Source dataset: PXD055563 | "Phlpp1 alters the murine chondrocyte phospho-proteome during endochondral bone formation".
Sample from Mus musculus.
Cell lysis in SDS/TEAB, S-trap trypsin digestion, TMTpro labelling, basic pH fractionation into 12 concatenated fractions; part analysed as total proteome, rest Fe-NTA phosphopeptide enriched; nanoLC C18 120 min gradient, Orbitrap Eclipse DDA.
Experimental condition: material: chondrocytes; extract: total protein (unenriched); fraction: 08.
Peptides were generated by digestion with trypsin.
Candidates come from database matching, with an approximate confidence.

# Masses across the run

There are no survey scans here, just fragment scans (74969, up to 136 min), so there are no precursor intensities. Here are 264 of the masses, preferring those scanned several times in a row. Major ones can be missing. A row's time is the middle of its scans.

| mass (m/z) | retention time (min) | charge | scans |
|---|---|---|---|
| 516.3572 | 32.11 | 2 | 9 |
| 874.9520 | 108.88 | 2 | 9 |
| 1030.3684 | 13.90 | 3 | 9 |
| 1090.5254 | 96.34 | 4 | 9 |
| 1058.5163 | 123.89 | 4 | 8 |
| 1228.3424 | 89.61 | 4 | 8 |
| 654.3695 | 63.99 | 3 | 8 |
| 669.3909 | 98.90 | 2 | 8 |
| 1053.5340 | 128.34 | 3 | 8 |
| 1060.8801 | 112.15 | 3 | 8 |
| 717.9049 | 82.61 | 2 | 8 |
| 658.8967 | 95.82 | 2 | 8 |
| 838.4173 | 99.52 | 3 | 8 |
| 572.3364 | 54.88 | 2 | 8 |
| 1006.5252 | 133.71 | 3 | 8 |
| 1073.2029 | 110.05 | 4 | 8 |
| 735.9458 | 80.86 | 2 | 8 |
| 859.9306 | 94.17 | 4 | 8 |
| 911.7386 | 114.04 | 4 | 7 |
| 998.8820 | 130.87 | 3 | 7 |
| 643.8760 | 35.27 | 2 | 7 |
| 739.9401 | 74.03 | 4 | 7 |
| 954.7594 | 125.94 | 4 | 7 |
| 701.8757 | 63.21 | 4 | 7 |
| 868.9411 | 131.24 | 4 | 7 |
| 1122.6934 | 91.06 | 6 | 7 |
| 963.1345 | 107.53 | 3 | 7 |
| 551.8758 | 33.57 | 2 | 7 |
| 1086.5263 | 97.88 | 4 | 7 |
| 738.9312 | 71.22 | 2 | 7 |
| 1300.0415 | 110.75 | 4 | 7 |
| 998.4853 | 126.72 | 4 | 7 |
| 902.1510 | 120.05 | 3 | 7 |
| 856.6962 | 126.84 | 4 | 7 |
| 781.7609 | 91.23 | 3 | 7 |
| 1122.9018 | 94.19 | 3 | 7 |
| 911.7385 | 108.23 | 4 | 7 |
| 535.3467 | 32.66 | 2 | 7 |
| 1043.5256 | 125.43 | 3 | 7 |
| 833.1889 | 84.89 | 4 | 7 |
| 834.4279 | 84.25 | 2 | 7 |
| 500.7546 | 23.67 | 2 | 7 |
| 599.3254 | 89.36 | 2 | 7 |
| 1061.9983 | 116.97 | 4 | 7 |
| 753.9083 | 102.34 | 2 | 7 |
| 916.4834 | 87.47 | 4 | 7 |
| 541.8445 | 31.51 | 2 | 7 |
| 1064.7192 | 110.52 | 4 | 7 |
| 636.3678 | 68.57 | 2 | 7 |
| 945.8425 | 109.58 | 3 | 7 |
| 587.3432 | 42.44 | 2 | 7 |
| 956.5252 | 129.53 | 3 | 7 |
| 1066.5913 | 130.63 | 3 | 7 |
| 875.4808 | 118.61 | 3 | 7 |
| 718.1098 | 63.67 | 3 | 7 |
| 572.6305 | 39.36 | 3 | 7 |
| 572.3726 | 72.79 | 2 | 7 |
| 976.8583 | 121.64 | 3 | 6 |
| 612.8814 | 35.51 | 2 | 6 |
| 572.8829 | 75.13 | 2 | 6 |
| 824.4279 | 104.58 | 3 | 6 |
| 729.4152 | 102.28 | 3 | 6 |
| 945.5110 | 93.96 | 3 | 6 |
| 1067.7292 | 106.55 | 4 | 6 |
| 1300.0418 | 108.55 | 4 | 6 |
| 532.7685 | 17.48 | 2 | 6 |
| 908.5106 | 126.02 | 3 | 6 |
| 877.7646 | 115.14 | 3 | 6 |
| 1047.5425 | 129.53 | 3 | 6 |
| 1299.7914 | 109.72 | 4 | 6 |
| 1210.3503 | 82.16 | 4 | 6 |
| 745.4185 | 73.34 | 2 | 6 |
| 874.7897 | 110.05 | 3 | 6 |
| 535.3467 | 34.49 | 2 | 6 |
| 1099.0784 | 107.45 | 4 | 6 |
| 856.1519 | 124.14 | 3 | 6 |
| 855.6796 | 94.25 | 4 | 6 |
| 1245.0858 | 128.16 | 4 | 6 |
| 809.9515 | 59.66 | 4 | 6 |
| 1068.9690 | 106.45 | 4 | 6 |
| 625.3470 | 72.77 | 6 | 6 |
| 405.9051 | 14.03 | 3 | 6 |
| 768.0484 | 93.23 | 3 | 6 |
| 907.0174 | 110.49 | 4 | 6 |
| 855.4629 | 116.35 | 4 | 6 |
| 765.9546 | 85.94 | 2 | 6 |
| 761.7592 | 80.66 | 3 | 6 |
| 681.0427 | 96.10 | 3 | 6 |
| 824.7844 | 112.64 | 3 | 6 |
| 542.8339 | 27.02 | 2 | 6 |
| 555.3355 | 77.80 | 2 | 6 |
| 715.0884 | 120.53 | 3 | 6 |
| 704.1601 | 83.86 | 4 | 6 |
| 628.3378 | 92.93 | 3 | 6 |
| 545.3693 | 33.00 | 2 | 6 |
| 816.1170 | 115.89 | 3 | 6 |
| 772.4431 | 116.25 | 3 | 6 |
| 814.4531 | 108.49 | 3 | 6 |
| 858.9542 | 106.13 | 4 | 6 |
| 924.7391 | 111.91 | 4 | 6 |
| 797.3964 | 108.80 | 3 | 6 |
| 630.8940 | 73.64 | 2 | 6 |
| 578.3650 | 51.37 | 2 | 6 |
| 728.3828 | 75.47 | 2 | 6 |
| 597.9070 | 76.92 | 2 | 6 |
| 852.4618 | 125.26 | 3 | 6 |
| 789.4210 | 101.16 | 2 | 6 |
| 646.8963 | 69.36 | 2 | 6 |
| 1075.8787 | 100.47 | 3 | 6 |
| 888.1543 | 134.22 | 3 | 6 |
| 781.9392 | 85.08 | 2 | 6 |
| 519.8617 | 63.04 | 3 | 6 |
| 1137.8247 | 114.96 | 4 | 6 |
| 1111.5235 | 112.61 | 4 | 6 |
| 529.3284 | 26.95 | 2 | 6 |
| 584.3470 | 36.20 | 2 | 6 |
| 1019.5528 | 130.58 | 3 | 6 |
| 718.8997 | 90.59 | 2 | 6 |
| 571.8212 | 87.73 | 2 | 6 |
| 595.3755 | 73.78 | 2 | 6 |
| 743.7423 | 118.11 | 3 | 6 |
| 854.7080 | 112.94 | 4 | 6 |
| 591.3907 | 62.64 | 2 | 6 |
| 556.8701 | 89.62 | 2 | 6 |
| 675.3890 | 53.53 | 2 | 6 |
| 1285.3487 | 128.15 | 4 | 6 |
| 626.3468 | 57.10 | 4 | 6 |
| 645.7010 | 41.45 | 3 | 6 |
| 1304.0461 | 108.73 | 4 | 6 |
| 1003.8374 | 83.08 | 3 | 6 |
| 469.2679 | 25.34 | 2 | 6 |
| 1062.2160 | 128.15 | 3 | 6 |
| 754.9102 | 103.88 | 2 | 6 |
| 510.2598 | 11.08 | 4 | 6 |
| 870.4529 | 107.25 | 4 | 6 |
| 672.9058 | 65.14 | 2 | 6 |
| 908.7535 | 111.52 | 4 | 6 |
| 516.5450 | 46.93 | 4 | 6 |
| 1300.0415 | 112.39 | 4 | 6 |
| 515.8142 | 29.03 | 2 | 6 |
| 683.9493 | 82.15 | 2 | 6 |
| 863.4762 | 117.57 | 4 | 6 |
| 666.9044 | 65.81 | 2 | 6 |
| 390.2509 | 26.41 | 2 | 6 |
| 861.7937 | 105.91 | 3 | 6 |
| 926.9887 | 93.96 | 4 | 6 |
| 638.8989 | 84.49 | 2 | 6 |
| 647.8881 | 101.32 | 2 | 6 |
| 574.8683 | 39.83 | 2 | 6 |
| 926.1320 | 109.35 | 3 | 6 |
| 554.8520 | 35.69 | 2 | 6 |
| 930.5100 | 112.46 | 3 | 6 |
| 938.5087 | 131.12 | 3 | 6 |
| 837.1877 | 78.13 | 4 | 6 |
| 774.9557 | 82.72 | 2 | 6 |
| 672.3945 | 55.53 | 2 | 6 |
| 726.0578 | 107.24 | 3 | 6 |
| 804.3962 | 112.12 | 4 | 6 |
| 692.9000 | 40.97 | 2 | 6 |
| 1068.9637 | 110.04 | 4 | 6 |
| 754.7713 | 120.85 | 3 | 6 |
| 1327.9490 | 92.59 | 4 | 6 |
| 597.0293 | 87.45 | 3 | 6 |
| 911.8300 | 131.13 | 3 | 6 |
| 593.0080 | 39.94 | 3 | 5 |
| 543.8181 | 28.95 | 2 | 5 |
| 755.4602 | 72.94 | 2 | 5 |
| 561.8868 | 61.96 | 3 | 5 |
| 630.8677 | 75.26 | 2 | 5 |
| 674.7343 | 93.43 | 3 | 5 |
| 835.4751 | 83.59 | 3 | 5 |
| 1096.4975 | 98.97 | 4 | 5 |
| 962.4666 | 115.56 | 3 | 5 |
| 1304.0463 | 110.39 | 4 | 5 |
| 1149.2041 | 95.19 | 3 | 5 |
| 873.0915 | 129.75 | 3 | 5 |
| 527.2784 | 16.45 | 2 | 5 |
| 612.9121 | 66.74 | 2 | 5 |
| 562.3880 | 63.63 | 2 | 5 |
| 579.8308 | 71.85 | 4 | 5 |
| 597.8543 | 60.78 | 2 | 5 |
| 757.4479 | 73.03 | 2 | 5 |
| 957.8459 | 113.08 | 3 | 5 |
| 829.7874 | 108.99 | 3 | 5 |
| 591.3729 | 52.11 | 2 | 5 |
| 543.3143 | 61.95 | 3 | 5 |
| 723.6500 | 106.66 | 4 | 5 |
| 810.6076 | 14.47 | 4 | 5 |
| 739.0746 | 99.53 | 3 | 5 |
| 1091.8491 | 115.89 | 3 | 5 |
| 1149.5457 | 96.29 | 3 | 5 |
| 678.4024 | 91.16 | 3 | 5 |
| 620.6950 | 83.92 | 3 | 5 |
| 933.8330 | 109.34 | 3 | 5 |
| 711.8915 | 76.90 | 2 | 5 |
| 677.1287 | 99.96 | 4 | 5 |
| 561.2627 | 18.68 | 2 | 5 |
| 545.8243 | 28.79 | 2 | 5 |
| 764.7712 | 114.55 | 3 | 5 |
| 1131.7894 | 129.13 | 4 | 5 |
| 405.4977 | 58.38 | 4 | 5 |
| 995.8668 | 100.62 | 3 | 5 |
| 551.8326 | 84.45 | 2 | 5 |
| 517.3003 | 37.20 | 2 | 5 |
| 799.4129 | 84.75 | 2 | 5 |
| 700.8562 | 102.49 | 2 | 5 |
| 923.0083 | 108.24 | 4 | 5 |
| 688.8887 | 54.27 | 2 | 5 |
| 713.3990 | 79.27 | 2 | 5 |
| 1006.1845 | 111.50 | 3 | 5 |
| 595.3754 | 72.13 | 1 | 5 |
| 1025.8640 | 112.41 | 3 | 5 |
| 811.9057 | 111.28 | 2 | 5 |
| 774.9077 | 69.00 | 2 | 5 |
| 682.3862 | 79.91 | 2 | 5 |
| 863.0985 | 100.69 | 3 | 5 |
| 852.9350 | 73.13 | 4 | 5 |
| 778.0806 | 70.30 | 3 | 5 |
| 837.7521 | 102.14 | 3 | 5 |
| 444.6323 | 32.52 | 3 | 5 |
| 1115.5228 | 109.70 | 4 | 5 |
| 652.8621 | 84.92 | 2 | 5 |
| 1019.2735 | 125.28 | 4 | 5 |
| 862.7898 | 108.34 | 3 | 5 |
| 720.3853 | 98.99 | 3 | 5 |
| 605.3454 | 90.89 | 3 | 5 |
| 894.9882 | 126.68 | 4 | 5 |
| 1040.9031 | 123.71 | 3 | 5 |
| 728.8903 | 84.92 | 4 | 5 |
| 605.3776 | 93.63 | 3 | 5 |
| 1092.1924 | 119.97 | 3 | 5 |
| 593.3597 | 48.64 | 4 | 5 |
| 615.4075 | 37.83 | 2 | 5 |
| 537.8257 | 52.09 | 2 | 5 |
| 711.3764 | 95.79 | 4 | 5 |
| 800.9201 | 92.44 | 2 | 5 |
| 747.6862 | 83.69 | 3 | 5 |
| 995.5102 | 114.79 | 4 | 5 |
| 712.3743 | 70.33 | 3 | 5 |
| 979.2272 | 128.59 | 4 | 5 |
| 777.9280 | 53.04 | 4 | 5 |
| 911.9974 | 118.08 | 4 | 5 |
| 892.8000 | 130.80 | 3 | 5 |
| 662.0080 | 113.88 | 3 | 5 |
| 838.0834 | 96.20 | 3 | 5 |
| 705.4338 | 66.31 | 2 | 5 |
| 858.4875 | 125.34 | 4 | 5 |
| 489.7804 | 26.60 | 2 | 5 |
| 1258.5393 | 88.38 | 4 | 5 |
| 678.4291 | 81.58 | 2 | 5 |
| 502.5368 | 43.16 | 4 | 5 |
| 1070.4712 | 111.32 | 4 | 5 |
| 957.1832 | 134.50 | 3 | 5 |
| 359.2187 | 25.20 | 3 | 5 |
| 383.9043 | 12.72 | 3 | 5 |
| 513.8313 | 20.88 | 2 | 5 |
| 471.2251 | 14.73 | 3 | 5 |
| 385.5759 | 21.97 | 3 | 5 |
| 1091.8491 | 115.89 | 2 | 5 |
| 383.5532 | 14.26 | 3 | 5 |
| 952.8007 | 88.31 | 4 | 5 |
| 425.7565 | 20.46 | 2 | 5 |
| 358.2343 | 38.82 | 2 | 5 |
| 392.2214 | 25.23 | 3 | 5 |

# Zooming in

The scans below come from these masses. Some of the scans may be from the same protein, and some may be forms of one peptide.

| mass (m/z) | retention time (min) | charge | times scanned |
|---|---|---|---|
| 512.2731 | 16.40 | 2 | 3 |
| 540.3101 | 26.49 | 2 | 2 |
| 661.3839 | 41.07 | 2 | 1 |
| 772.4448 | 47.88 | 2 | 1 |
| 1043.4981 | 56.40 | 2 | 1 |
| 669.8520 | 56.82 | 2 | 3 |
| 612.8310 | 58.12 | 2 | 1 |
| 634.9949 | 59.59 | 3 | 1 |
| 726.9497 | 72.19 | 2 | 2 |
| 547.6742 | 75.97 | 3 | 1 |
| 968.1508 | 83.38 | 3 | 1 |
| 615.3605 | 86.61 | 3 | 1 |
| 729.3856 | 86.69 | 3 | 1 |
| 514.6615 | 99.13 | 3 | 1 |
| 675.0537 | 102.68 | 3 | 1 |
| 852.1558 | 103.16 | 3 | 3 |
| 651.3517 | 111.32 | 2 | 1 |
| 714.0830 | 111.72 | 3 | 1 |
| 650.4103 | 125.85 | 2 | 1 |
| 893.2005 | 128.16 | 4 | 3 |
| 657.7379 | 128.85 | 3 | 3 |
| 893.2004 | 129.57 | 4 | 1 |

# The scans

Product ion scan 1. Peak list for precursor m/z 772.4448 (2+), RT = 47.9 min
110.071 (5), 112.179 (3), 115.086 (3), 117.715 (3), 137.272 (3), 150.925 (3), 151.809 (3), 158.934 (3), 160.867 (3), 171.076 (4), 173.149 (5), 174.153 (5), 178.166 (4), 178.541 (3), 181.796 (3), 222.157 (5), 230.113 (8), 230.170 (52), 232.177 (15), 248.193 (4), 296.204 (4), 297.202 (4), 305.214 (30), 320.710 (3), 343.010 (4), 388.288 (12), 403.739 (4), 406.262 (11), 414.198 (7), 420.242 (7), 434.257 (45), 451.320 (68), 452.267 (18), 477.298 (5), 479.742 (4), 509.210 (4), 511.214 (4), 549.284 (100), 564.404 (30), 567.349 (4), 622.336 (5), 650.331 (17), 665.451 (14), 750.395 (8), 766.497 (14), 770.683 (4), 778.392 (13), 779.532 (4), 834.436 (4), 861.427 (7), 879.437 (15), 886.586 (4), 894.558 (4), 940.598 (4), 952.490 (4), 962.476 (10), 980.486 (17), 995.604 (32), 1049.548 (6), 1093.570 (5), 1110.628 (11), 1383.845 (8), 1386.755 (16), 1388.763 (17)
Proposed sequence: (tmtpro)-EN(deam)TQTTIK(tmtpro) 0.99
From: Heterogeneous nuclear ribonucleoprotein K (Hnrnpk, P61979)
Marked peaks: 230.113 int. TQ; 305.214 intact tag; 406.262 a1; 434.257 b1; 451.320 y1; 549.284 b2; 564.404 y2; 622.336 a3; 650.331 b3; 665.451 y3; 750.395 a4; 766.497 y4; 778.392 b4; 861.427 b5-H2O; 879.437 b5; 894.558 y5; 952.490 a6; 962.476 b6-H2O; 980.486 b6; 995.604 y6; 1093.570 b7; 1110.628 y7

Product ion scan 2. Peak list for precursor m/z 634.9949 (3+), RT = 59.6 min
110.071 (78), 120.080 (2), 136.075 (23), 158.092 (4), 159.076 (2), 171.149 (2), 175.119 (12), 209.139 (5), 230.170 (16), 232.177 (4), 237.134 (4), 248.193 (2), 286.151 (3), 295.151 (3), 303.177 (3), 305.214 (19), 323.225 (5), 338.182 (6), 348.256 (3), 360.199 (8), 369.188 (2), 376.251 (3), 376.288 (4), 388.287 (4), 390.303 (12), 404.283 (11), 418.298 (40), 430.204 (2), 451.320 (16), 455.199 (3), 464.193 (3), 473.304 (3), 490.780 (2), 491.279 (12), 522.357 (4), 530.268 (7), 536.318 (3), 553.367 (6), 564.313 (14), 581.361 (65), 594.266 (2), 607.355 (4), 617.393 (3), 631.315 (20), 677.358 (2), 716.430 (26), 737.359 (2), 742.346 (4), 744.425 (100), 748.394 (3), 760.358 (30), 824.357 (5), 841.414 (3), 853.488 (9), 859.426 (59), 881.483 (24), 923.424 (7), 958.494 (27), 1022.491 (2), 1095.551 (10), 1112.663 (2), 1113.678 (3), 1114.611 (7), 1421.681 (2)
Proposed sequence: (tmtpro)-IYYHVVETGSM(ox)GAR 0.99
From: Transmembrane 9 superfamily member 2 (Tm9sf2, P58021)
Marked peaks: 110.071 imm. H; 136.075 imm. Y; 158.092 y1-NH3; 159.076 int. TG; 175.119 y1; 209.139 int. HV-CO; 237.134 int. HV; 286.151 y3-NH3; 303.177 y3; 305.214 intact tag; 390.303 a1; 418.298 b1; 464.193 int. YYH; 490.780 b5(2+); 530.268 y6-CH4SO; 553.367 a2; 581.361 b2; 594.266 y6; 631.315 y7-CH4SO; 716.430 a3; 744.425 b3; 760.358 y8-CH4SO; 824.357 y8; 853.488 a4; 859.426 y9-CH4SO; 881.483 b4; 923.424 y9; 958.494 y10-CH4SO; 1022.491 y10; 1095.551 y11-CH4SO; 1421.681 y13-CH4SO

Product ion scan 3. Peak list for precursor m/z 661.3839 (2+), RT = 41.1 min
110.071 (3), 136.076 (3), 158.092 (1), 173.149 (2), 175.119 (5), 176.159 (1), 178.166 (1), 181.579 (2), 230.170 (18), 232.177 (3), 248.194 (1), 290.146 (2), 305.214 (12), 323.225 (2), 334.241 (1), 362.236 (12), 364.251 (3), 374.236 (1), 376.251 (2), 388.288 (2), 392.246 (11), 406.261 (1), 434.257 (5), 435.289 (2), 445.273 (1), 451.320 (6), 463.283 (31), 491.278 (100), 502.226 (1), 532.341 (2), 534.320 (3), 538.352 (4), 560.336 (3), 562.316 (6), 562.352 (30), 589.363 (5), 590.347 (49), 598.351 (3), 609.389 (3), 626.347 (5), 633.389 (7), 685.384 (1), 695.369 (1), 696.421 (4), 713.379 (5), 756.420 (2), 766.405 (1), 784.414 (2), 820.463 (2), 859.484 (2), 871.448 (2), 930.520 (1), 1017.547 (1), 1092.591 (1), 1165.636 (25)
Proposed sequence: (tmtpro)-SAYSASK(tmtpro) 0.99
From: Dehydrogenase/reductase SDR family member 7B (Dhrs7b, Q99J47)
Marked peaks: 136.076 imm. Y; 305.214 intact tag; 364.251 a1; 392.246 b1; 435.289 a2; 445.273 b2-H2O; 451.320 y1; 463.283 b2; 538.352 y2; 598.351 a3; 609.389 y3; 626.347 b3; 685.384 a4; 695.369 b4-H2O; 696.421 y4; 713.379 b4; 756.420 a5; 766.405 b5-H2O; 784.414 b5; 859.484 y5; 871.448 b6; 930.520 y6

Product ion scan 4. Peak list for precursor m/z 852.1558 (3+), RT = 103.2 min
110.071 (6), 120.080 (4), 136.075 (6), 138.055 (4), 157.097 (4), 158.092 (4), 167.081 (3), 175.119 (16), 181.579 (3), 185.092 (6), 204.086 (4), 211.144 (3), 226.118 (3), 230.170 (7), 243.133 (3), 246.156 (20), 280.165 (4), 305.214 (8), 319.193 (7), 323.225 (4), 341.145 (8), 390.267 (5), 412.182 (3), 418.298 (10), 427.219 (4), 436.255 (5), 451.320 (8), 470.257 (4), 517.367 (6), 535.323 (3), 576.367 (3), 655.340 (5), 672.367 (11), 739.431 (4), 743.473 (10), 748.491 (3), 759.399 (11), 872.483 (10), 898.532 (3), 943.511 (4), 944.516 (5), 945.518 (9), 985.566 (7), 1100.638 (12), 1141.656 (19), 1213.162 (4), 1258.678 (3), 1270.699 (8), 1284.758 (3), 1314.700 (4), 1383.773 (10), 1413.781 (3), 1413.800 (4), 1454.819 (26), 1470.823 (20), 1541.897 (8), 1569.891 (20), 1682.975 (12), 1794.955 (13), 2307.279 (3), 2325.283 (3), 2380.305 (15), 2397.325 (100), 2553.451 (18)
Proposed sequence: (tmtpro)-LVSRPQDALEGVILSPSLEAR 0.99
From: ATPase family AAA domain-containing protein 3A (Atad3a, Q925I1)
Marked peaks: 157.097 int. GV; 158.092 y1-NH3; 167.081 int. SP-H2O; 175.119 y1; 185.092 int. SP; 226.118 int. PQ; 243.133 int. LE; 246.156 y2; 305.214 intact tag; 341.145 int. PQD; 412.182 int. PQDA; 418.298 b1; 427.219 int. PSLE; 517.367 b2; 655.340 y6-NH3; 672.367 y6; 743.473 b4-NH3; 759.399 y7; 872.483 y8; 898.532 b14(2+); 985.566 y9; 1100.638 b7; 1141.656 y11; 1270.699 y12; 1284.758 b9; 1383.773 y13; 1413.800 b10; 1454.819 y14; 1470.823 b11; 1541.897 a12; 1569.891 b12; 1682.975 b13; 1794.955 y17

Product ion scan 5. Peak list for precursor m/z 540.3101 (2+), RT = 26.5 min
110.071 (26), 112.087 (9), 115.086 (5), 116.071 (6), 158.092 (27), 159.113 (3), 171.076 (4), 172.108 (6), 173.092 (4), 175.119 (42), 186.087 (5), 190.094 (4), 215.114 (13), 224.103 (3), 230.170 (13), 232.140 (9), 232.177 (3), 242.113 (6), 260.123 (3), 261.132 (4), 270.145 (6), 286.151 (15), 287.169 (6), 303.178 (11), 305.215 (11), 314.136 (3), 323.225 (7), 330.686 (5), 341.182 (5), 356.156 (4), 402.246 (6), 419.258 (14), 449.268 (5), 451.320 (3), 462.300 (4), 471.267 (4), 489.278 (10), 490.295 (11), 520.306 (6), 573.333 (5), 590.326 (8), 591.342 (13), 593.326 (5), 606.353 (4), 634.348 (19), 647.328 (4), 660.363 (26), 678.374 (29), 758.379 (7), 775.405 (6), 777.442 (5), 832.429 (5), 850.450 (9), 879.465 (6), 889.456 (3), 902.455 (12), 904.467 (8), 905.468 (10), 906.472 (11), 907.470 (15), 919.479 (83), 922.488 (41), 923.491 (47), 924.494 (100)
Proposed sequence: (tmtpro)-NATSVAGR 0.99
From: ATPase family AAA domain-containing protein 3A (Atad3a, Q925I1)
Marked peaks: 112.087 imm. R-NH3; 158.092 y1-NH3; 175.119 y1; 215.114 y2-NH3; 232.140 y2; 242.113 int. ATS-H2O; 260.123 int. ATS; 286.151 y3-NH3; 303.178 y3; 305.215 intact tag; 402.246 y4; 419.258 b1; 462.300 a2; 471.267 y5-H2O; 489.278 y5; 490.295 b2; 573.333 b3-H2O; 590.326 y6; 591.342 b3; 660.363 b4-H2O; 678.374 b4; 777.442 b5

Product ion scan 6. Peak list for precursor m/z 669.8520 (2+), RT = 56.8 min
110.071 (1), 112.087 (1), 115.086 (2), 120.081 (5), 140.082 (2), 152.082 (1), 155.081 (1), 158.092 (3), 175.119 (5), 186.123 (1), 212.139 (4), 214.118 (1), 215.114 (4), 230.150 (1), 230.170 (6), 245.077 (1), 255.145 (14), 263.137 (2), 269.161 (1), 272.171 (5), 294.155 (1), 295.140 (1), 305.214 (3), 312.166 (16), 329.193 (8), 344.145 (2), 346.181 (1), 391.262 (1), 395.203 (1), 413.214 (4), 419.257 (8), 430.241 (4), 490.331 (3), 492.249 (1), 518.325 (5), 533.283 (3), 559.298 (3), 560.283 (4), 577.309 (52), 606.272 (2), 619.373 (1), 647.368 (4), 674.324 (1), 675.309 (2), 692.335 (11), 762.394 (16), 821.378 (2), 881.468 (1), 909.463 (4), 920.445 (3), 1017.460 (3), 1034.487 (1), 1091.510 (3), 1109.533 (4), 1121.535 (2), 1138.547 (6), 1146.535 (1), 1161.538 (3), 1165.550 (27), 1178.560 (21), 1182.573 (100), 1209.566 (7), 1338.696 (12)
Proposed sequence: (tmtpro)-NVEDFTGPR 0.99
From: Signal peptidase complex subunit 3 (Spcs3, Q6ZWQ7)
Marked peaks: 112.087 imm. R-NH3; 120.081 imm. F; 155.081 int. GP; 158.092 y1-NH3; 175.119 y1; 245.077 int. ED; 255.145 y2-NH3; 272.171 y2; 305.214 intact tag; 312.166 y3-NH3; 329.193 y3; 344.145 int. VED; 391.262 a1; 413.214 y4-NH3; 419.257 b1; 430.241 y4; 490.331 a2; 518.325 b2; 559.298 y5-H2O; 560.283 y5-NH3; 577.309 y5; 619.373 a3; 647.368 b3; 674.324 y6-H2O; 675.309 y6-NH3; 692.335 y6; 762.394 b4; 821.378 y7; 881.468 a5; 909.463 b5; 920.445 y8; 1338.696 precursor

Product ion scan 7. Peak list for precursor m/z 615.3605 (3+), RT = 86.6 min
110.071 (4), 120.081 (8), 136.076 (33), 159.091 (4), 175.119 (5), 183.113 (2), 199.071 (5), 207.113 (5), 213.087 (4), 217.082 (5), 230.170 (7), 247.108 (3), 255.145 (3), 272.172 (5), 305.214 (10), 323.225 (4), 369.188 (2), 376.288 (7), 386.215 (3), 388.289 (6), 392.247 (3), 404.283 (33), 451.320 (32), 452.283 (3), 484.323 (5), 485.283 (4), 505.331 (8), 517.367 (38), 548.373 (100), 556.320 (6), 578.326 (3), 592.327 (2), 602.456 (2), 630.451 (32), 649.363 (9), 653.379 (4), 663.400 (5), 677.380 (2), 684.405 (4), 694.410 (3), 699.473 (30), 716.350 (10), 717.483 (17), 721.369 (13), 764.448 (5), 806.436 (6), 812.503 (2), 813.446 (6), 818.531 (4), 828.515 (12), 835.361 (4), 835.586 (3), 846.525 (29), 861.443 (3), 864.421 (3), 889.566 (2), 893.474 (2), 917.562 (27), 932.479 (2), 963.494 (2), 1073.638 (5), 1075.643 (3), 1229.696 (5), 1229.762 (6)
Proposed sequence: (tmtpro)-VILSEAYTDPK(tmtpro) 0.99
From: Tumor necrosis factor receptor type 1-associated DEATH domain protein (Tradd, Q3U0V2)
Marked peaks: 136.076 imm. Y; 199.071 int. SE-H2O; 213.087 int. DP; 217.082 int. SE; 305.214 intact tag; 376.288 a1; 404.283 b1; 451.320 y1; 517.367 b2; 548.373 y2; 602.456 a3; 630.451 b3; 663.400 y3; 699.473 b4-H2O; 717.483 b4; 764.448 y4; 818.531 a5; 828.515 b5-H2O; 846.525 b5; 889.566 a6; 917.562 b6

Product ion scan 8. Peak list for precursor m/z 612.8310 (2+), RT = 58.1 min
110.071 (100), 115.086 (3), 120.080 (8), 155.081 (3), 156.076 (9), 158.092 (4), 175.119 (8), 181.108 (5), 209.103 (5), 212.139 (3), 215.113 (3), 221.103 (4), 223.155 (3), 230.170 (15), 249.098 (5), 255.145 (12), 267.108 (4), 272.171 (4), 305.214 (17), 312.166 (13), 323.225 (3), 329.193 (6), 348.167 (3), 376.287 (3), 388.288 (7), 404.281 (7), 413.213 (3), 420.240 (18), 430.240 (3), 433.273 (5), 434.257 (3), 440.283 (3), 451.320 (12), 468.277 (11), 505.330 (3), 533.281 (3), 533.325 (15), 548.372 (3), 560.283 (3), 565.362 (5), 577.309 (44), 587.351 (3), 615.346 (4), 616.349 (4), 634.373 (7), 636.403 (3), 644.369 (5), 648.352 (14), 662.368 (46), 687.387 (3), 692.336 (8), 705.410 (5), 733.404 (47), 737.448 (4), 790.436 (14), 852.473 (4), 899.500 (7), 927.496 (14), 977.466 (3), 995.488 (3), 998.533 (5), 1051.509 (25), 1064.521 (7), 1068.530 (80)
Compared with scan 6, the neutral mass is about 114.04 Da lighter. Recurring here: scan 6's y1, y2, y3, y4, y5 and y6. Moved by the same mass: that scan's b2 to 404.281 (b1 here), b3 to 533.325 (b2 here), b4 to 648.352 (b3 here).
Proposed sequence: (tmtpro)-VEDFTGPR 0.99
From: Signal peptidase complex subunit 3 (Spcs3, Q6ZWQ7) (or a close relative)
Marked peaks: 120.080 imm. F; 158.092 y1-NH3; 175.119 y1; 255.145 y2-NH3; 272.171 y2; 305.214 intact tag; 312.166 y3-NH3; 329.193 y3; 376.287 a1; 404.281 b1; 413.213 y4-NH3; 430.240 y4; 505.330 a2; 533.325 b2; 560.283 y5-NH3; 577.309 y5; 648.352 b3; 692.336 y6
Likely interfering peptide: (tmtpro)-DLEAHIDTANK(tmtpro) (3+, m/z 612.34): 451.320 y1; 565.362 y2; 636.403 y3; 662.368 b3; 733.404 b4; 737.448 y4; 852.473 y5

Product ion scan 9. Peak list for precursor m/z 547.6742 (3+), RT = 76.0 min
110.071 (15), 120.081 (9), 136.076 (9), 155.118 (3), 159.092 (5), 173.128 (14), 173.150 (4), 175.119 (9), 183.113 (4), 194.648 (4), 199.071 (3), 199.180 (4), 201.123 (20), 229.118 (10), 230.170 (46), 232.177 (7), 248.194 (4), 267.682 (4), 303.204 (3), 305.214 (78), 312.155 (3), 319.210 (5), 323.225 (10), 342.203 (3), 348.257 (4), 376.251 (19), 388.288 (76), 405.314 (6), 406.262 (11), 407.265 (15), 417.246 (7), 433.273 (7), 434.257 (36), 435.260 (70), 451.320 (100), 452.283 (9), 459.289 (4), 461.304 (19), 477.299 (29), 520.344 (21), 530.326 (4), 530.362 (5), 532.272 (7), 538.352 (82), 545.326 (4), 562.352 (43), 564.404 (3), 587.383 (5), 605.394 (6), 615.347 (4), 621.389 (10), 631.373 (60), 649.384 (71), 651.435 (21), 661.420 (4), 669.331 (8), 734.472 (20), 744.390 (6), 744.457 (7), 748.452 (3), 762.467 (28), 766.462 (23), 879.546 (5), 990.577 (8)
Proposed sequence: K(tmtpro)ESILDLSK(tmtpro) 0.98
From: U6 snRNA-associated Sm-like protein LSm7 (Lsm7, Q9CQQ8)
Marked peaks: 173.128 int. SI-CO; 183.113 int. SI-H2O; 201.123 int. SI; 229.118 int. LD; 305.214 intact tag; 342.203 int. ILD; 405.314 a1; 451.320 y1; 520.344 y2-H2O; 538.352 y2; 545.326 b2-NH3; 562.352 b2; 621.389 a3; 631.373 b3-H2O; 649.384 b3; 651.435 y3; 734.472 a4; 744.457 b4-H2O; 748.452 y4-H2O; 762.467 b4; 766.462 y4; 879.546 y5; 990.577 b6

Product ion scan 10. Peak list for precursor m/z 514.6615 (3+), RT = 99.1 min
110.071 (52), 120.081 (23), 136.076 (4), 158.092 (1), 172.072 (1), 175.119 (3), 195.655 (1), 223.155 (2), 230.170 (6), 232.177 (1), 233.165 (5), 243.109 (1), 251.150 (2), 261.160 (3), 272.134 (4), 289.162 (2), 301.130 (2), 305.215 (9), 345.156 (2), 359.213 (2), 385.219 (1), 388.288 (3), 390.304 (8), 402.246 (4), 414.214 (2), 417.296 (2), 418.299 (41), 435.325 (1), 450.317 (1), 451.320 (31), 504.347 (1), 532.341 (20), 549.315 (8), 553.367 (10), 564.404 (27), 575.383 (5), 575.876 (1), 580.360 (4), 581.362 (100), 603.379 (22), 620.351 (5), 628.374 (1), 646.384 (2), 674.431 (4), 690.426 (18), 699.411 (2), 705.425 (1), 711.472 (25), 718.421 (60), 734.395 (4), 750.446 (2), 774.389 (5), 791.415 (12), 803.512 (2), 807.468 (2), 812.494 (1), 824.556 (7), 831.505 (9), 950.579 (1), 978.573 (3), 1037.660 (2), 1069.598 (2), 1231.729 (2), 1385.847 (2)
Proposed sequence: (tmtpro)-LYHLFLK(tmtpro) 0.99
From: Succinate--CoA ligase [GDP-forming] subunit beta, mitochondrial (Suclg2, Q9Z2I8)
Marked peaks: 110.071 imm. H; 120.081 imm. F; 136.076 imm. Y; 223.155 int. HL-CO; 233.165 int. LF-CO; 251.150 int. HL; 261.160 int. LF; 301.130 int. YH; 305.215 intact tag; 390.304 a1; 414.214 int. YHL; 418.299 b1; 451.320 y1; 553.367 a2; 564.404 y2; 581.362 b2; 690.426 a3; 711.472 y3; 718.421 b3; 803.512 a4; 824.556 y4; 831.505 b4; 950.579 a5; 978.573 b5
Likely interfering peptide: (tmtpro)-LNAFGNAFLNR (3+, m/z 514.29): 175.119 y1; 289.162 y2; 402.246 y3; 532.341 b2; 549.315 y4; 603.379 b3; 620.351 y5; 734.395 y6; 750.446 b4; 791.415 y7; 807.468 b5

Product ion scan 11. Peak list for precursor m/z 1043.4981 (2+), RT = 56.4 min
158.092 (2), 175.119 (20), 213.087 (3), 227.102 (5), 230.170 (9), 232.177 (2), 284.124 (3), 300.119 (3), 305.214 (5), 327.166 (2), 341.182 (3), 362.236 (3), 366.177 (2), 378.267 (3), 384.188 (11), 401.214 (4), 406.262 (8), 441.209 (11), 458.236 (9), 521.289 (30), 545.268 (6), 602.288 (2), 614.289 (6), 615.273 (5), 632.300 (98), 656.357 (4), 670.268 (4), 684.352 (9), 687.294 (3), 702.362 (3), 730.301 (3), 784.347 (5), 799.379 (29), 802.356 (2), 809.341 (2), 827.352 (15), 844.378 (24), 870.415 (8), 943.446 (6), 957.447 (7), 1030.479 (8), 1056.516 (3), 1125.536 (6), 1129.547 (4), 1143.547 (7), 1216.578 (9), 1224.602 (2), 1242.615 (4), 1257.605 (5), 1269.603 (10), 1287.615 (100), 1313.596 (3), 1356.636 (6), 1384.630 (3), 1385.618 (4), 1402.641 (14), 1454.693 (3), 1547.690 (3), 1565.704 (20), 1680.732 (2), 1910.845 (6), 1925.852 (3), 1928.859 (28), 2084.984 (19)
Proposed sequence: (tmtpro)-TDYN(deam)ASVSVPDSSGPER 0.99
From: Heterogeneous nuclear ribonucleoprotein K (Hnrnpk, P61979)
Marked peaks: 158.092 y1-NH3; 175.119 y1; 213.087 int. PD; 227.102 int. PE; 284.124 int. GPE; 300.119 int. PDS; 305.214 intact tag; 378.267 a1; 384.188 y3-NH3; 401.214 y3; 406.262 b1; 441.209 y4-NH3; 458.236 y4; 521.289 b2; 545.268 y5; 614.289 y6-H2O; 615.273 y6-NH3; 632.300 y6; 656.357 a3; 684.352 b3; 730.301 y7-NH3; 799.379 b4; 827.352 y8-NH3; 844.378 y8; 870.415 b5; 943.446 y9; 957.447 b6; 1030.479 y10; 1056.516 b7; 1125.536 b8-H2O; 1129.547 y11; 1143.547 b8; 1216.578 y12; 1224.602 b9-H2O; 1242.615 b9; 1269.603 y13-H2O; 1287.615 y13; 1384.630 y14-H2O; 1385.618 y14-NH3; 1402.641 y14; 1454.693 b11; 1547.690 y15-H2O; 1565.704 y15; 1680.732 y16

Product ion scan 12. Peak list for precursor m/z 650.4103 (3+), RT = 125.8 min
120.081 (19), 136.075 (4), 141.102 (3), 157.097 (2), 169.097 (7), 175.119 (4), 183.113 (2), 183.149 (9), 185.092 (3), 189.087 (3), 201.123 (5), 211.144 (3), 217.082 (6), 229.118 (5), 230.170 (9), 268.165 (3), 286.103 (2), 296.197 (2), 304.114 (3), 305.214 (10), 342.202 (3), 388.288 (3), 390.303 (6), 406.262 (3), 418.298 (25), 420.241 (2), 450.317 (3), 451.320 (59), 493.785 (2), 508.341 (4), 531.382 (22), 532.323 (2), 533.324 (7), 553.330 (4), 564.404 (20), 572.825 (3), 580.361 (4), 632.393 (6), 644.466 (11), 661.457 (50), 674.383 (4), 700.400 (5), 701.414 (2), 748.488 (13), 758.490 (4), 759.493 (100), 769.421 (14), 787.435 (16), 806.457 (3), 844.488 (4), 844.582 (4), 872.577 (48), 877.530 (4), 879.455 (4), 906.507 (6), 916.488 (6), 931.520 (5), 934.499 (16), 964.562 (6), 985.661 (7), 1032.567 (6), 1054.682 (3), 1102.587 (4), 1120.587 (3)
Proposed sequence: (tmtpro)-IILDLISESPIK(tmtpro) 0.99
From: Heterogeneous nuclear ribonucleoprotein K (Hnrnpk, P61979)
Marked peaks: 157.097 int. SP-CO; 183.113 int. IS-H2O; 183.149 int. PI-CO; 185.092 int. SP; 189.087 int. SE-CO; 201.123 int. IS; 211.144 int. PI; 217.082 int. SE; 229.118 int. LD; 286.103 int. SES-H2O; 304.114 int. SES; 305.214 intact tag; 342.202 int. ILD; 390.303 a1; 418.298 b1; 451.320 y1; 531.382 b2; 564.404 y2; 644.466 b3; 661.457 y3; 701.414 y10-NH3(2+); 748.488 y4; 759.493 b4; 844.582 a5; 872.577 b5; 877.530 y5; 964.562 y6; 985.661 b6; 1054.682 b7-H2O
Likely interfering peptide: (tmtpro)-DLVSSLTSGLLTIGDR (3+, m/z 651.04): 175.119 y1; 533.324 b2; 632.393 b3; 674.383 y6; 806.457 b5; 844.488 y8; 931.520 y9; 1032.567 y10

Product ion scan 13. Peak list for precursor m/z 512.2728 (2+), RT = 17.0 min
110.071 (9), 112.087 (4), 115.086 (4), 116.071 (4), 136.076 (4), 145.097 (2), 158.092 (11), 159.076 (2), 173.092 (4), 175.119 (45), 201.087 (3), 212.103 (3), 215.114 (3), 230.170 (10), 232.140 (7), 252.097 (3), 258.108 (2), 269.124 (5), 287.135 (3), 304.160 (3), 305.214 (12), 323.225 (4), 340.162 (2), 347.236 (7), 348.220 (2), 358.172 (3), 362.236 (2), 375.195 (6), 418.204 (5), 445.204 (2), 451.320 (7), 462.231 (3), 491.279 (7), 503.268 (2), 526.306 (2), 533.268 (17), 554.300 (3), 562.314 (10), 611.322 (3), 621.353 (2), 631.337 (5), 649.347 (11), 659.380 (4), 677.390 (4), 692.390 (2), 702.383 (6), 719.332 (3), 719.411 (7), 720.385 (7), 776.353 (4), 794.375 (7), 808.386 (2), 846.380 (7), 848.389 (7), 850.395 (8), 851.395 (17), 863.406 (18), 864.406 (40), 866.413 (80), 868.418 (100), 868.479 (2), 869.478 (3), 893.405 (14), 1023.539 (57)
Proposed sequence: (tmtpro)-GEASAER 0.99
From: Tubulin-specific chaperone C (Tbcc, Q8VCN9) (or a close relative)
Marked peaks: 112.087 imm. R-NH3; 158.092 y1-NH3; 175.119 y1; 287.135 y2-NH3; 304.160 y2; 305.214 intact tag; 358.172 y3-NH3; 362.236 b1; 375.195 y3; 445.204 y4-NH3; 462.231 y4; 491.279 b2; 503.268 precursor-H2O(2+); 533.268 y5; 562.314 b3; 621.353 a4; 631.337 b4-H2O; 649.347 b4; 692.390 a5; 720.385 b5; 1023.539 precursor

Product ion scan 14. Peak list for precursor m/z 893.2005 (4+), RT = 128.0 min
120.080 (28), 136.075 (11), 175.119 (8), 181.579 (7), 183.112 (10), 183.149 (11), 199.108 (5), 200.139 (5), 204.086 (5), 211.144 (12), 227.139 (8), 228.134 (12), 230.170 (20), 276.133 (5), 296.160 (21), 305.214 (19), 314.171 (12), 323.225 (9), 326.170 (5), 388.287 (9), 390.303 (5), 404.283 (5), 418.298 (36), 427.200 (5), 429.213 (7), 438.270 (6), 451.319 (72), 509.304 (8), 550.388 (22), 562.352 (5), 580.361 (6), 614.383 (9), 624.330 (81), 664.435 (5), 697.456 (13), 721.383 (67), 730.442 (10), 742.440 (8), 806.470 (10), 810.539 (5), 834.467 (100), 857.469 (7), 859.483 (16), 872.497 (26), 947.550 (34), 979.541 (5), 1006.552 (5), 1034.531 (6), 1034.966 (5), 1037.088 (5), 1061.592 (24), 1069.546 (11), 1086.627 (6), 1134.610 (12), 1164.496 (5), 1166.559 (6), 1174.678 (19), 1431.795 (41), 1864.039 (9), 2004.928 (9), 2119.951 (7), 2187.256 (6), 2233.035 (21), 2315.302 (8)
Proposed sequence: (tmtpro)-GFDPLLNLVLDGTM(ox)EYMRDPDDQYK(tmtpro) 0.50; alternatively (tmtpro)-GFDPLLNLVLDGTMEYM(ox)RDPDDQYK(tmtpro) 0.50
Localization is not certain.
From: U6 snRNA-associated Sm-like protein LSm7 (Lsm7, Q9CQQ8)
Marked peaks, taking the likeliest candidate: 120.080 imm. F; 136.075 imm. Y; 183.149 int. PL-CO; 200.139 int. LN-CO; 211.144 int. PL; 228.134 int. LN; 305.214 intact tag; 326.170 int. DPL; 438.270 int. PLLN; 451.319 y1; 509.304 b2; 614.383 y2; 624.330 b3; 721.383 b4; 742.440 y3; 806.470 a5; 834.467 b5; 857.469 y4; 947.550 b6; 1034.966 y14(2+); 1061.592 b7; 1069.546 y6; 1166.559 y7-H2O; 1174.678 b8; 2004.928 y14-CH4SO; 2119.951 y15-CH4SO; 2233.035 y16-CH4SO

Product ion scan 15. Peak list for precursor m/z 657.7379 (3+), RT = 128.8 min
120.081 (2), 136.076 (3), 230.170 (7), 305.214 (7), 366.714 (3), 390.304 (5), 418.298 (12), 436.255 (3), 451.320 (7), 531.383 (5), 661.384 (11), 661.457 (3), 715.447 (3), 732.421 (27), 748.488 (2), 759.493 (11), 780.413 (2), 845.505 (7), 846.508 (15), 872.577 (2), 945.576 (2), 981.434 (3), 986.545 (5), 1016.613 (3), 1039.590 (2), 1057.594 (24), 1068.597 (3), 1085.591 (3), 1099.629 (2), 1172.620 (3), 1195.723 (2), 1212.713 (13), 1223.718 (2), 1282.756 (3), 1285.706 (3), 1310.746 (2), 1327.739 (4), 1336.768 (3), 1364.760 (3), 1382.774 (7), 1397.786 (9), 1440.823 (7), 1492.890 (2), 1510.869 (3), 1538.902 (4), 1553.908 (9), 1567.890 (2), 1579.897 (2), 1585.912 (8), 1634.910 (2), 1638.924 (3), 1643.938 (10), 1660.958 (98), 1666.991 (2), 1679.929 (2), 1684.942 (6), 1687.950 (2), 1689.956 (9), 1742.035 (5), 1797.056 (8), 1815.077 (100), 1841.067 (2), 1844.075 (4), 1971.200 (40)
Relative to scan 12, the neutral mass is about 21.98 Da heavier. Shared peaks include that scan's b1, b2, b4, b5, y1, y3 and y4. Shifted by that mass: that scan's y6 to 986.545.
Proposed sequence: (tmtpro)-IILDLISESPIK(tmtpro), carrying a sodium ion in place of a proton (+21.982 Da) at an undetermined site 0.90
From: Heterogeneous nuclear ribonucleoprotein K (Hnrnpk, P61979)
Marked peaks: 305.214 intact tag; 390.304 a1; 418.298 b1; 451.320 y1; 531.383 b2; 661.457 y3; 748.488 y4; 759.493 b4; 872.577 b5; 986.545 y6; 1099.629 y7; 1195.723 a8; 1212.713 y8; 1223.718 b8; 1282.756 a9; 1310.746 b9; 1327.739 y9; 1440.823 y10; 1553.908 y11; 1971.200 precursor

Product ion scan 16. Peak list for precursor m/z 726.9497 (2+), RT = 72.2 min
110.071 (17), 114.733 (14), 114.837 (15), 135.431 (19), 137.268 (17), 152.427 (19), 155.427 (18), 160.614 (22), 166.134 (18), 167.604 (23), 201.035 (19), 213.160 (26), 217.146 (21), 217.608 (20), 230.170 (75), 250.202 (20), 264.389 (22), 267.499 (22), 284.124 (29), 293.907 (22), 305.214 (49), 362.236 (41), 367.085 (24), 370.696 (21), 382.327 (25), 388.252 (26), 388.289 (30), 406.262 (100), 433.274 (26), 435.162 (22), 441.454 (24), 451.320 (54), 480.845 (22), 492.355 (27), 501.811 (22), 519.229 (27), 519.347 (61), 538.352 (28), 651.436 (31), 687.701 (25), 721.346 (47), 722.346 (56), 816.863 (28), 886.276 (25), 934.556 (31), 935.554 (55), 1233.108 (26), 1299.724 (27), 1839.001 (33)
Proposed sequence: (tmtpro)-TLPGELSK(tmtpro) 0.95
From: 28S rRNA (cytosine-C(5))-methyltransferase (Nop2, Q922K7)
Marked peaks: 284.124 int. PGE; 305.214 intact tag; 406.262 b1; 451.320 y1; 519.347 b2; 538.352 y2; 651.436 y3; 934.556 y6

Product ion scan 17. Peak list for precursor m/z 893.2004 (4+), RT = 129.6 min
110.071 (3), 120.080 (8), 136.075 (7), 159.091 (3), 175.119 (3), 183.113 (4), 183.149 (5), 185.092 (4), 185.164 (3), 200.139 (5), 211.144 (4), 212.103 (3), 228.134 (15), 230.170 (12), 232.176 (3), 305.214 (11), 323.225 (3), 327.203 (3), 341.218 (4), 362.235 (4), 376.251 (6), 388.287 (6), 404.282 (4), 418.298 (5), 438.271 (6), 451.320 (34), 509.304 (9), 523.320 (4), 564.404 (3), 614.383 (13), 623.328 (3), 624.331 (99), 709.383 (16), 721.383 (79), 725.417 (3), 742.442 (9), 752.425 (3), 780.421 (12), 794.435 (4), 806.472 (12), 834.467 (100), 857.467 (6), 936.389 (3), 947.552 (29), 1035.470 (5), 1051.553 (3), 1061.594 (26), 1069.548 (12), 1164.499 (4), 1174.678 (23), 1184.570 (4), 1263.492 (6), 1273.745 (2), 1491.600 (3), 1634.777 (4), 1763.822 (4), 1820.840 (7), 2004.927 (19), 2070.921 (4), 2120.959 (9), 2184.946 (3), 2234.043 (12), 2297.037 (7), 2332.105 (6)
Proposed sequence: (tmtpro)-GFDPLLNLVLDGTM(ox)EYMRDPDDQYK(tmtpro) 0.98
From: U6 snRNA-associated Sm-like protein LSm7 (Lsm7, Q9CQQ8)
Marked peaks: 120.080 imm. F; 136.075 imm. Y; 183.149 int. PL-CO; 200.139 int. LN-CO; 211.144 int. PL; 228.134 int. LN; 305.214 intact tag; 327.203 int. NLV; 341.218 int. LLN; 362.235 b1; 438.271 int. PLLN; 451.320 y1; 509.304 b2; 614.383 y2; 624.331 b3; 721.383 b4; 725.417 y3-NH3; 742.442 y3; 806.472 a5; 834.467 b5; 857.467 y4; 947.552 b6; 1061.594 b7; 1069.548 y6; 1174.678 b8; 1184.570 y7; 1273.745 b9; 1634.777 y10; 1763.822 y11; 2004.927 y14-CH4SO; 2297.037 y16; 2332.105 y17-CH4SO

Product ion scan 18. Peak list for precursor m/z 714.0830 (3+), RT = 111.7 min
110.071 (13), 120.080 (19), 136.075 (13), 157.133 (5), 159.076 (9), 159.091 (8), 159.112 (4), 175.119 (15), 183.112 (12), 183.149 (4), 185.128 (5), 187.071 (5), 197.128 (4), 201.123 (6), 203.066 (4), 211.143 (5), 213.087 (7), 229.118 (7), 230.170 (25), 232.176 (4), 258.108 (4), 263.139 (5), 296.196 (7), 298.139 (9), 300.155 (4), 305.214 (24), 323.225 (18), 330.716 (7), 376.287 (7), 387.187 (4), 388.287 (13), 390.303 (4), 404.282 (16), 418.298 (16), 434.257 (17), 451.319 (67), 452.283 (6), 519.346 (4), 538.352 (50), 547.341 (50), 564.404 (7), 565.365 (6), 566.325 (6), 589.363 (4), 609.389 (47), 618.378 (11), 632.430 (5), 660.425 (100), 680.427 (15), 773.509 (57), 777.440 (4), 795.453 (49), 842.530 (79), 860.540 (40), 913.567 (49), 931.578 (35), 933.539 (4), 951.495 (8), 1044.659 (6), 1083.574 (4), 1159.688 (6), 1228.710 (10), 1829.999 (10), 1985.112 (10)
Proposed sequence: (tmtpro)-ELLLSAIDSVN(deam)AASK(tmtpro) 0.99
From: 28S rRNA (cytosine-C(5))-methyltransferase (Nop2, Q922K7)
Marked peaks: 157.133 int. AI-CO; 159.076 int. SA; 183.112 int. LS-H2O; 185.128 int. AI; 187.071 int. N(deam)A; 201.123 int. LS; 203.066 int. DS; 229.118 int. ID; 258.108 int. N(deam)AA; 296.196 y3-H2O(2+); 300.155 int. AID; 305.214 intact tag; 387.187 int. SAID; 434.257 b1; 451.319 y1; 519.346 a2; 538.352 y2; 547.341 b2; 609.389 y3; 632.430 a3; 660.425 b3; 680.427 y4; 773.509 b4; 777.440 y5-H2O; 795.453 y5; 842.530 b5-H2O; 860.540 b5; 913.567 b6-H2O; 931.578 b6; 1044.659 b7; 1159.688 b8; 1228.710 b9-H2O

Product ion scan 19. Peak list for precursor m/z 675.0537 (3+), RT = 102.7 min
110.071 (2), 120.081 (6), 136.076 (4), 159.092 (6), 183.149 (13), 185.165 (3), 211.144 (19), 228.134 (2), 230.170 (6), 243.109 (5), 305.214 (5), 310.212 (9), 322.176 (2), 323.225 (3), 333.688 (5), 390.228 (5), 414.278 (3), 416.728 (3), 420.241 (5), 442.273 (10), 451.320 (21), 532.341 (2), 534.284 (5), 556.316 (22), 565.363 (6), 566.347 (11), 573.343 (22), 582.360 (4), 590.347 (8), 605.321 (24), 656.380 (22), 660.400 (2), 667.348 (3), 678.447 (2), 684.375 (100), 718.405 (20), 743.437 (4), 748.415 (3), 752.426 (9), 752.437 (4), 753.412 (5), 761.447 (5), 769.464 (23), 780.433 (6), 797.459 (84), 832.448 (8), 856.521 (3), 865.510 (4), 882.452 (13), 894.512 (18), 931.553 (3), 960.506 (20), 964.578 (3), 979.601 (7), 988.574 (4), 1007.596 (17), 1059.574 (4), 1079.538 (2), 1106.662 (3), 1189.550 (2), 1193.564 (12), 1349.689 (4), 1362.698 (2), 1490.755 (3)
Proposed sequence: (tmtpro)-N(deam)NALNQVVLWDK(tmtpro) 0.98
From: Signal peptidase complex subunit 3 (Spcs3, Q6ZWQ7)
Marked peaks: 159.092 imm. W; 305.214 intact tag; 420.241 b1; 451.320 y1; 534.284 b2; 566.347 y2; 605.321 b3; 718.405 b4; 752.426 y3; 832.448 b5; 865.510 y4; 960.506 b6; 964.578 y5; 1059.574 b7

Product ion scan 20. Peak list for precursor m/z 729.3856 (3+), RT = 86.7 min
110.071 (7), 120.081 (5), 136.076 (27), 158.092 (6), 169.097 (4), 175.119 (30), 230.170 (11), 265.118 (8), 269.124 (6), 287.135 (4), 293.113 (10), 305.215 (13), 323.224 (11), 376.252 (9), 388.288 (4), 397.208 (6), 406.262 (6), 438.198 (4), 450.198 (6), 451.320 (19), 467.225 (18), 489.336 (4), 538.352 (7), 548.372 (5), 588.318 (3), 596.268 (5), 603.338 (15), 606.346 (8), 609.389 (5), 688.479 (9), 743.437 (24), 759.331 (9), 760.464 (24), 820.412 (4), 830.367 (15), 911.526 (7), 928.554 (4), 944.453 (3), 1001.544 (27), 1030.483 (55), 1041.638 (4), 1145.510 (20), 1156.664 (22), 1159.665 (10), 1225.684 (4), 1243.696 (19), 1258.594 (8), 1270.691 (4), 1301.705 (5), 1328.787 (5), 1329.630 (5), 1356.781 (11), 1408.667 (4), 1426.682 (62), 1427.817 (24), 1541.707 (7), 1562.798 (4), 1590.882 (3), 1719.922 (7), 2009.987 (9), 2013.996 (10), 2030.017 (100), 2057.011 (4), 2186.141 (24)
Proposed sequence: (tmtpro)-ALRDPALDSLAYEYER 0.99
From: Tumor necrosis factor receptor type 1-associated DEATH domain protein (Tradd, Q3U0V2)
Marked peaks: 136.076 imm. Y; 158.092 y1-NH3; 169.097 int. PA; 175.119 y1; 265.118 int. YE-CO; 287.135 y2-NH3; 293.113 int. YE; 305.215 intact tag; 323.224 b3(2+); 376.252 b1; 397.208 int. DPAL; 450.198 y3-NH3; 467.225 y3; 489.336 b2; 596.268 y4; 743.437 b4-NH3; 759.331 y5; 760.464 b4; 830.367 y6; 911.526 b6-NH3; 928.554 b6; 1030.483 y8; 1041.638 b7; 1145.510 y9; 1156.664 b8; 1225.684 b9-H2O; 1243.696 b9; 1258.594 y10; 1328.787 a10; 1329.630 y11; 1356.781 b10; 1408.667 y12-H2O; 1426.682 y12; 1427.817 b11; 1541.707 y13; 1590.882 b12; 1719.922 b13; 2186.141 precursor

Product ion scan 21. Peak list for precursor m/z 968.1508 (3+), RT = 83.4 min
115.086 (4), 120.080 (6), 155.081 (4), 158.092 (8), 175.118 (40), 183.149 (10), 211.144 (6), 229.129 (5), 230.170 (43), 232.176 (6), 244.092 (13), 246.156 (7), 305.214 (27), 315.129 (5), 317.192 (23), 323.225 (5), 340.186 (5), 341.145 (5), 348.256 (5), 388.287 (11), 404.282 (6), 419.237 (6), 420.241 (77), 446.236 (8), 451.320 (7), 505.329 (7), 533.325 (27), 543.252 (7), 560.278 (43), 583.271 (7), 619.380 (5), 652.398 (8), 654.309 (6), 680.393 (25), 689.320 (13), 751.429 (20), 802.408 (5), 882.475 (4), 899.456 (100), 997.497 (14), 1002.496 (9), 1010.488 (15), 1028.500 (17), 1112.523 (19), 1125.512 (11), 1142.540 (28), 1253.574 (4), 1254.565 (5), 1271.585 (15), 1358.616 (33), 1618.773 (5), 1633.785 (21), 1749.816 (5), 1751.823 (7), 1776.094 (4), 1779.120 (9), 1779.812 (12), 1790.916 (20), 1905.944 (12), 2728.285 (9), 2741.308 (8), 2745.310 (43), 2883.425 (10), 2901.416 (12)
Proposed sequence: (tmtpro)-DIFAMDDK(tmtpro)SENEPIENEAAR 0.99
From: Succinate--CoA ligase [GDP-forming] subunit beta, mitochondrial (Suclg2, Q9Z2I8)
Marked peaks: 120.080 imm. F; 158.092 y1-NH3; 175.118 y1; 183.149 int. PI-CO; 211.144 int. PI; 229.129 y2-NH3; 244.092 int. EN; 246.156 y2; 305.214 intact tag; 315.129 int. NEA; 317.192 y3; 340.186 int. EPI; 341.145 int. NEP; 420.241 b1; 446.236 y4; 505.329 a2; 533.325 b2; 543.252 y5-NH3; 560.278 y5; 583.271 int. PIENE; 652.398 a3; 654.309 int. PIENEA; 680.393 b3; 689.320 y6; 751.429 b4; 802.408 y7; 882.475 b5; 899.456 y8; 997.497 b6; 1002.496 b12(2+); 1010.488 y9-H2O; 1028.500 y9; 1112.523 b7; 1125.512 y10-NH3; 1142.540 y10; 1253.574 y11-H2O; 1254.565 y11-NH3; 1271.585 y11; 1358.616 y12; 1790.916 y13; 1905.944 y14

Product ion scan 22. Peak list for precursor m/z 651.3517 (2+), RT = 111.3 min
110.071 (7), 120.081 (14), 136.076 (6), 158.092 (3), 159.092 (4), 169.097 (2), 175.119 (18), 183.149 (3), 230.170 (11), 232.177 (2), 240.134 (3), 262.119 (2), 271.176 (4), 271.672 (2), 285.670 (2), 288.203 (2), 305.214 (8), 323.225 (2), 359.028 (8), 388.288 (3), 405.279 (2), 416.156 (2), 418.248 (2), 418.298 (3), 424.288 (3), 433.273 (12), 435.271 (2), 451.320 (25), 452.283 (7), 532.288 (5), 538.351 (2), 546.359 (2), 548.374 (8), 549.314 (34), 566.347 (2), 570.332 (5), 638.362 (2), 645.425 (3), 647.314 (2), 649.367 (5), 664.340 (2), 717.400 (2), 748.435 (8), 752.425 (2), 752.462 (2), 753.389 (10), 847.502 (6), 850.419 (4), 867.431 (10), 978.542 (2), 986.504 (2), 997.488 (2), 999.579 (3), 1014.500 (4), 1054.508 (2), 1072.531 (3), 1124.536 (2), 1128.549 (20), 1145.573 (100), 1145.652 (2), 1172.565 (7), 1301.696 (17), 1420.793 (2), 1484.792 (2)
Proposed sequence: (tmtpro)-FWDNFLR 0.99
From: NADH dehydrogenase [ubiquinone] 1 beta subcomplex subunit 6 (Ndufb6, Q3UIU2)
Marked peaks: 120.081 imm. F; 158.092 y1-NH3; 159.092 imm. W; 175.119 y1; 271.176 y2-NH3; 288.203 y2; 305.214 intact tag; 416.156 int. WDN; 418.248 y3-NH3; 424.288 a1; 435.271 y3; 452.283 b1; 532.288 y4-NH3; 549.314 y4; 638.362 b2; 647.314 y5-NH3; 664.340 y5; 753.389 b3; 850.419 y6; 867.431 b4; 986.504 a5; 1014.500 b5; 1301.696 precursor

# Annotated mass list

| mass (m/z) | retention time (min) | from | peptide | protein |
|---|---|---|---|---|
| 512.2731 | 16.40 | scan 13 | (tmtpro)-GEASAER | Tbcc (or a close relative) |
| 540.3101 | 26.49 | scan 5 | (tmtpro)-NATSVAGR | Atad3a |
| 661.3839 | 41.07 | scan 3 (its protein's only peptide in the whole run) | (tmtpro)-SAYSASK(tmtpro) | Dhrs7b (rests on one peptide) |
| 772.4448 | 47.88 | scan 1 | (tmtpro)-EN(deam)TQTTIK(tmtpro) | Hnrnpk |
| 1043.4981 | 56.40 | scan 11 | (tmtpro)-TDYN(deam)ASVSVPDSSGPER | Hnrnpk |
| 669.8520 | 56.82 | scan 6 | (tmtpro)-NVEDFTGPR | Spcs3 |
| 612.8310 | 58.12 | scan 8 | (tmtpro)-VEDFTGPR | Spcs3 (or a close relative) |
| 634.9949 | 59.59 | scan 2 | (tmtpro)-IYYHVVETGSM(ox)GAR | Tm9sf2 |
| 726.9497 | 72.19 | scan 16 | (tmtpro)-TLPGELSK(tmtpro) | Nop2 |
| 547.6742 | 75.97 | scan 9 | K(tmtpro)ESILDLSK(tmtpro) | Lsm7 |
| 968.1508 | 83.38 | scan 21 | (tmtpro)-DIFAMDDK(tmtpro)SENEPIENEAAR | Suclg2 |
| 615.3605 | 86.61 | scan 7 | (tmtpro)-VILSEAYTDPK(tmtpro) | Tradd |
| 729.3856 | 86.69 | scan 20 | (tmtpro)-ALRDPALDSLAYEYER | Tradd |
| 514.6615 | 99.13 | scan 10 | (tmtpro)-LYHLFLK(tmtpro) | Suclg2 |
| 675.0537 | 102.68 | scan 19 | (tmtpro)-N(deam)NALNQVVLWDK(tmtpro) | Spcs3 |
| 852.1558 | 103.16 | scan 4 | (tmtpro)-LVSRPQDALEGVILSPSLEAR | Atad3a |
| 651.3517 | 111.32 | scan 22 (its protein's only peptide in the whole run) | (tmtpro)-FWDNFLR | Ndufb6 (rests on one peptide) |
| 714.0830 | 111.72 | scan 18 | (tmtpro)-ELLLSAIDSVN(deam)AASK(tmtpro) | Nop2 |
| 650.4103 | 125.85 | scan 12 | (tmtpro)-IILDLISESPIK(tmtpro) | Hnrnpk |
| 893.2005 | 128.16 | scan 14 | (tmtpro)-GFDPLLNLVLDGTM(ox)EYMRDPDDQYK(tmtpro) (site uncertain) | Lsm7 |
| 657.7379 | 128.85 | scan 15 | (tmtpro)-IILDLISESPIK(tmtpro) + a sodium ion in place of a proton (+21.982 Da) (site open) | Hnrnpk |
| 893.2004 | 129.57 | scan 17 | (tmtpro)-GFDPLLNLVLDGTM(ox)EYMRDPDDQYK(tmtpro) | Lsm7 |

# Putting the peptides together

- Scans 1, 11, 12 and 15: 3 peptides of Heterogeneous nuclear ribonucleoprotein K (Hnrnpk, P61979). These scans cover residues 70-86, 172-179 and 208-219 of its 463 residues.
- Scans 4 and 5: 2 peptides of ATPase family AAA domain-containing protein 3A (Atad3a, Q925I1). These scans cover residues 265-272 and 306-326 of its 591 residues.
- Scans 6, 8 and 19: 3 peptides of Signal peptidase complex subunit 3 (Spcs3, Q6ZWQ7). These scans cover residues 50-58 and 97-108 of its 180 residues. 1 of the peptides could also come from a close relative.
- Scans 7 and 20: 2 peptides of Tumor necrosis factor receptor type 1-associated DEATH domain protein (Tradd, Q3U0V2). These scans cover residues 26-36 and 241-256 of its 310 residues.
- Scans 9, 14 and 17: 2 peptides of U6 snRNA-associated Sm-like protein LSm7 (Lsm7, Q9CQQ8). These scans cover residues 9-17 and 39-63 of its 103 residues.
- Scans 10 and 21: 2 peptides of Succinate--CoA ligase [GDP-forming] subunit beta, mitochondrial (Suclg2, Q9Z2I8). These scans cover residues 229-235 and 273-292 of its 433 residues.
- Scans 16 and 18: 2 peptides of 28S rRNA (cytosine-C(5))-methyltransferase (Nop2, Q922K7). These scans cover residues 73-80 and 478-492 of its 793 residues.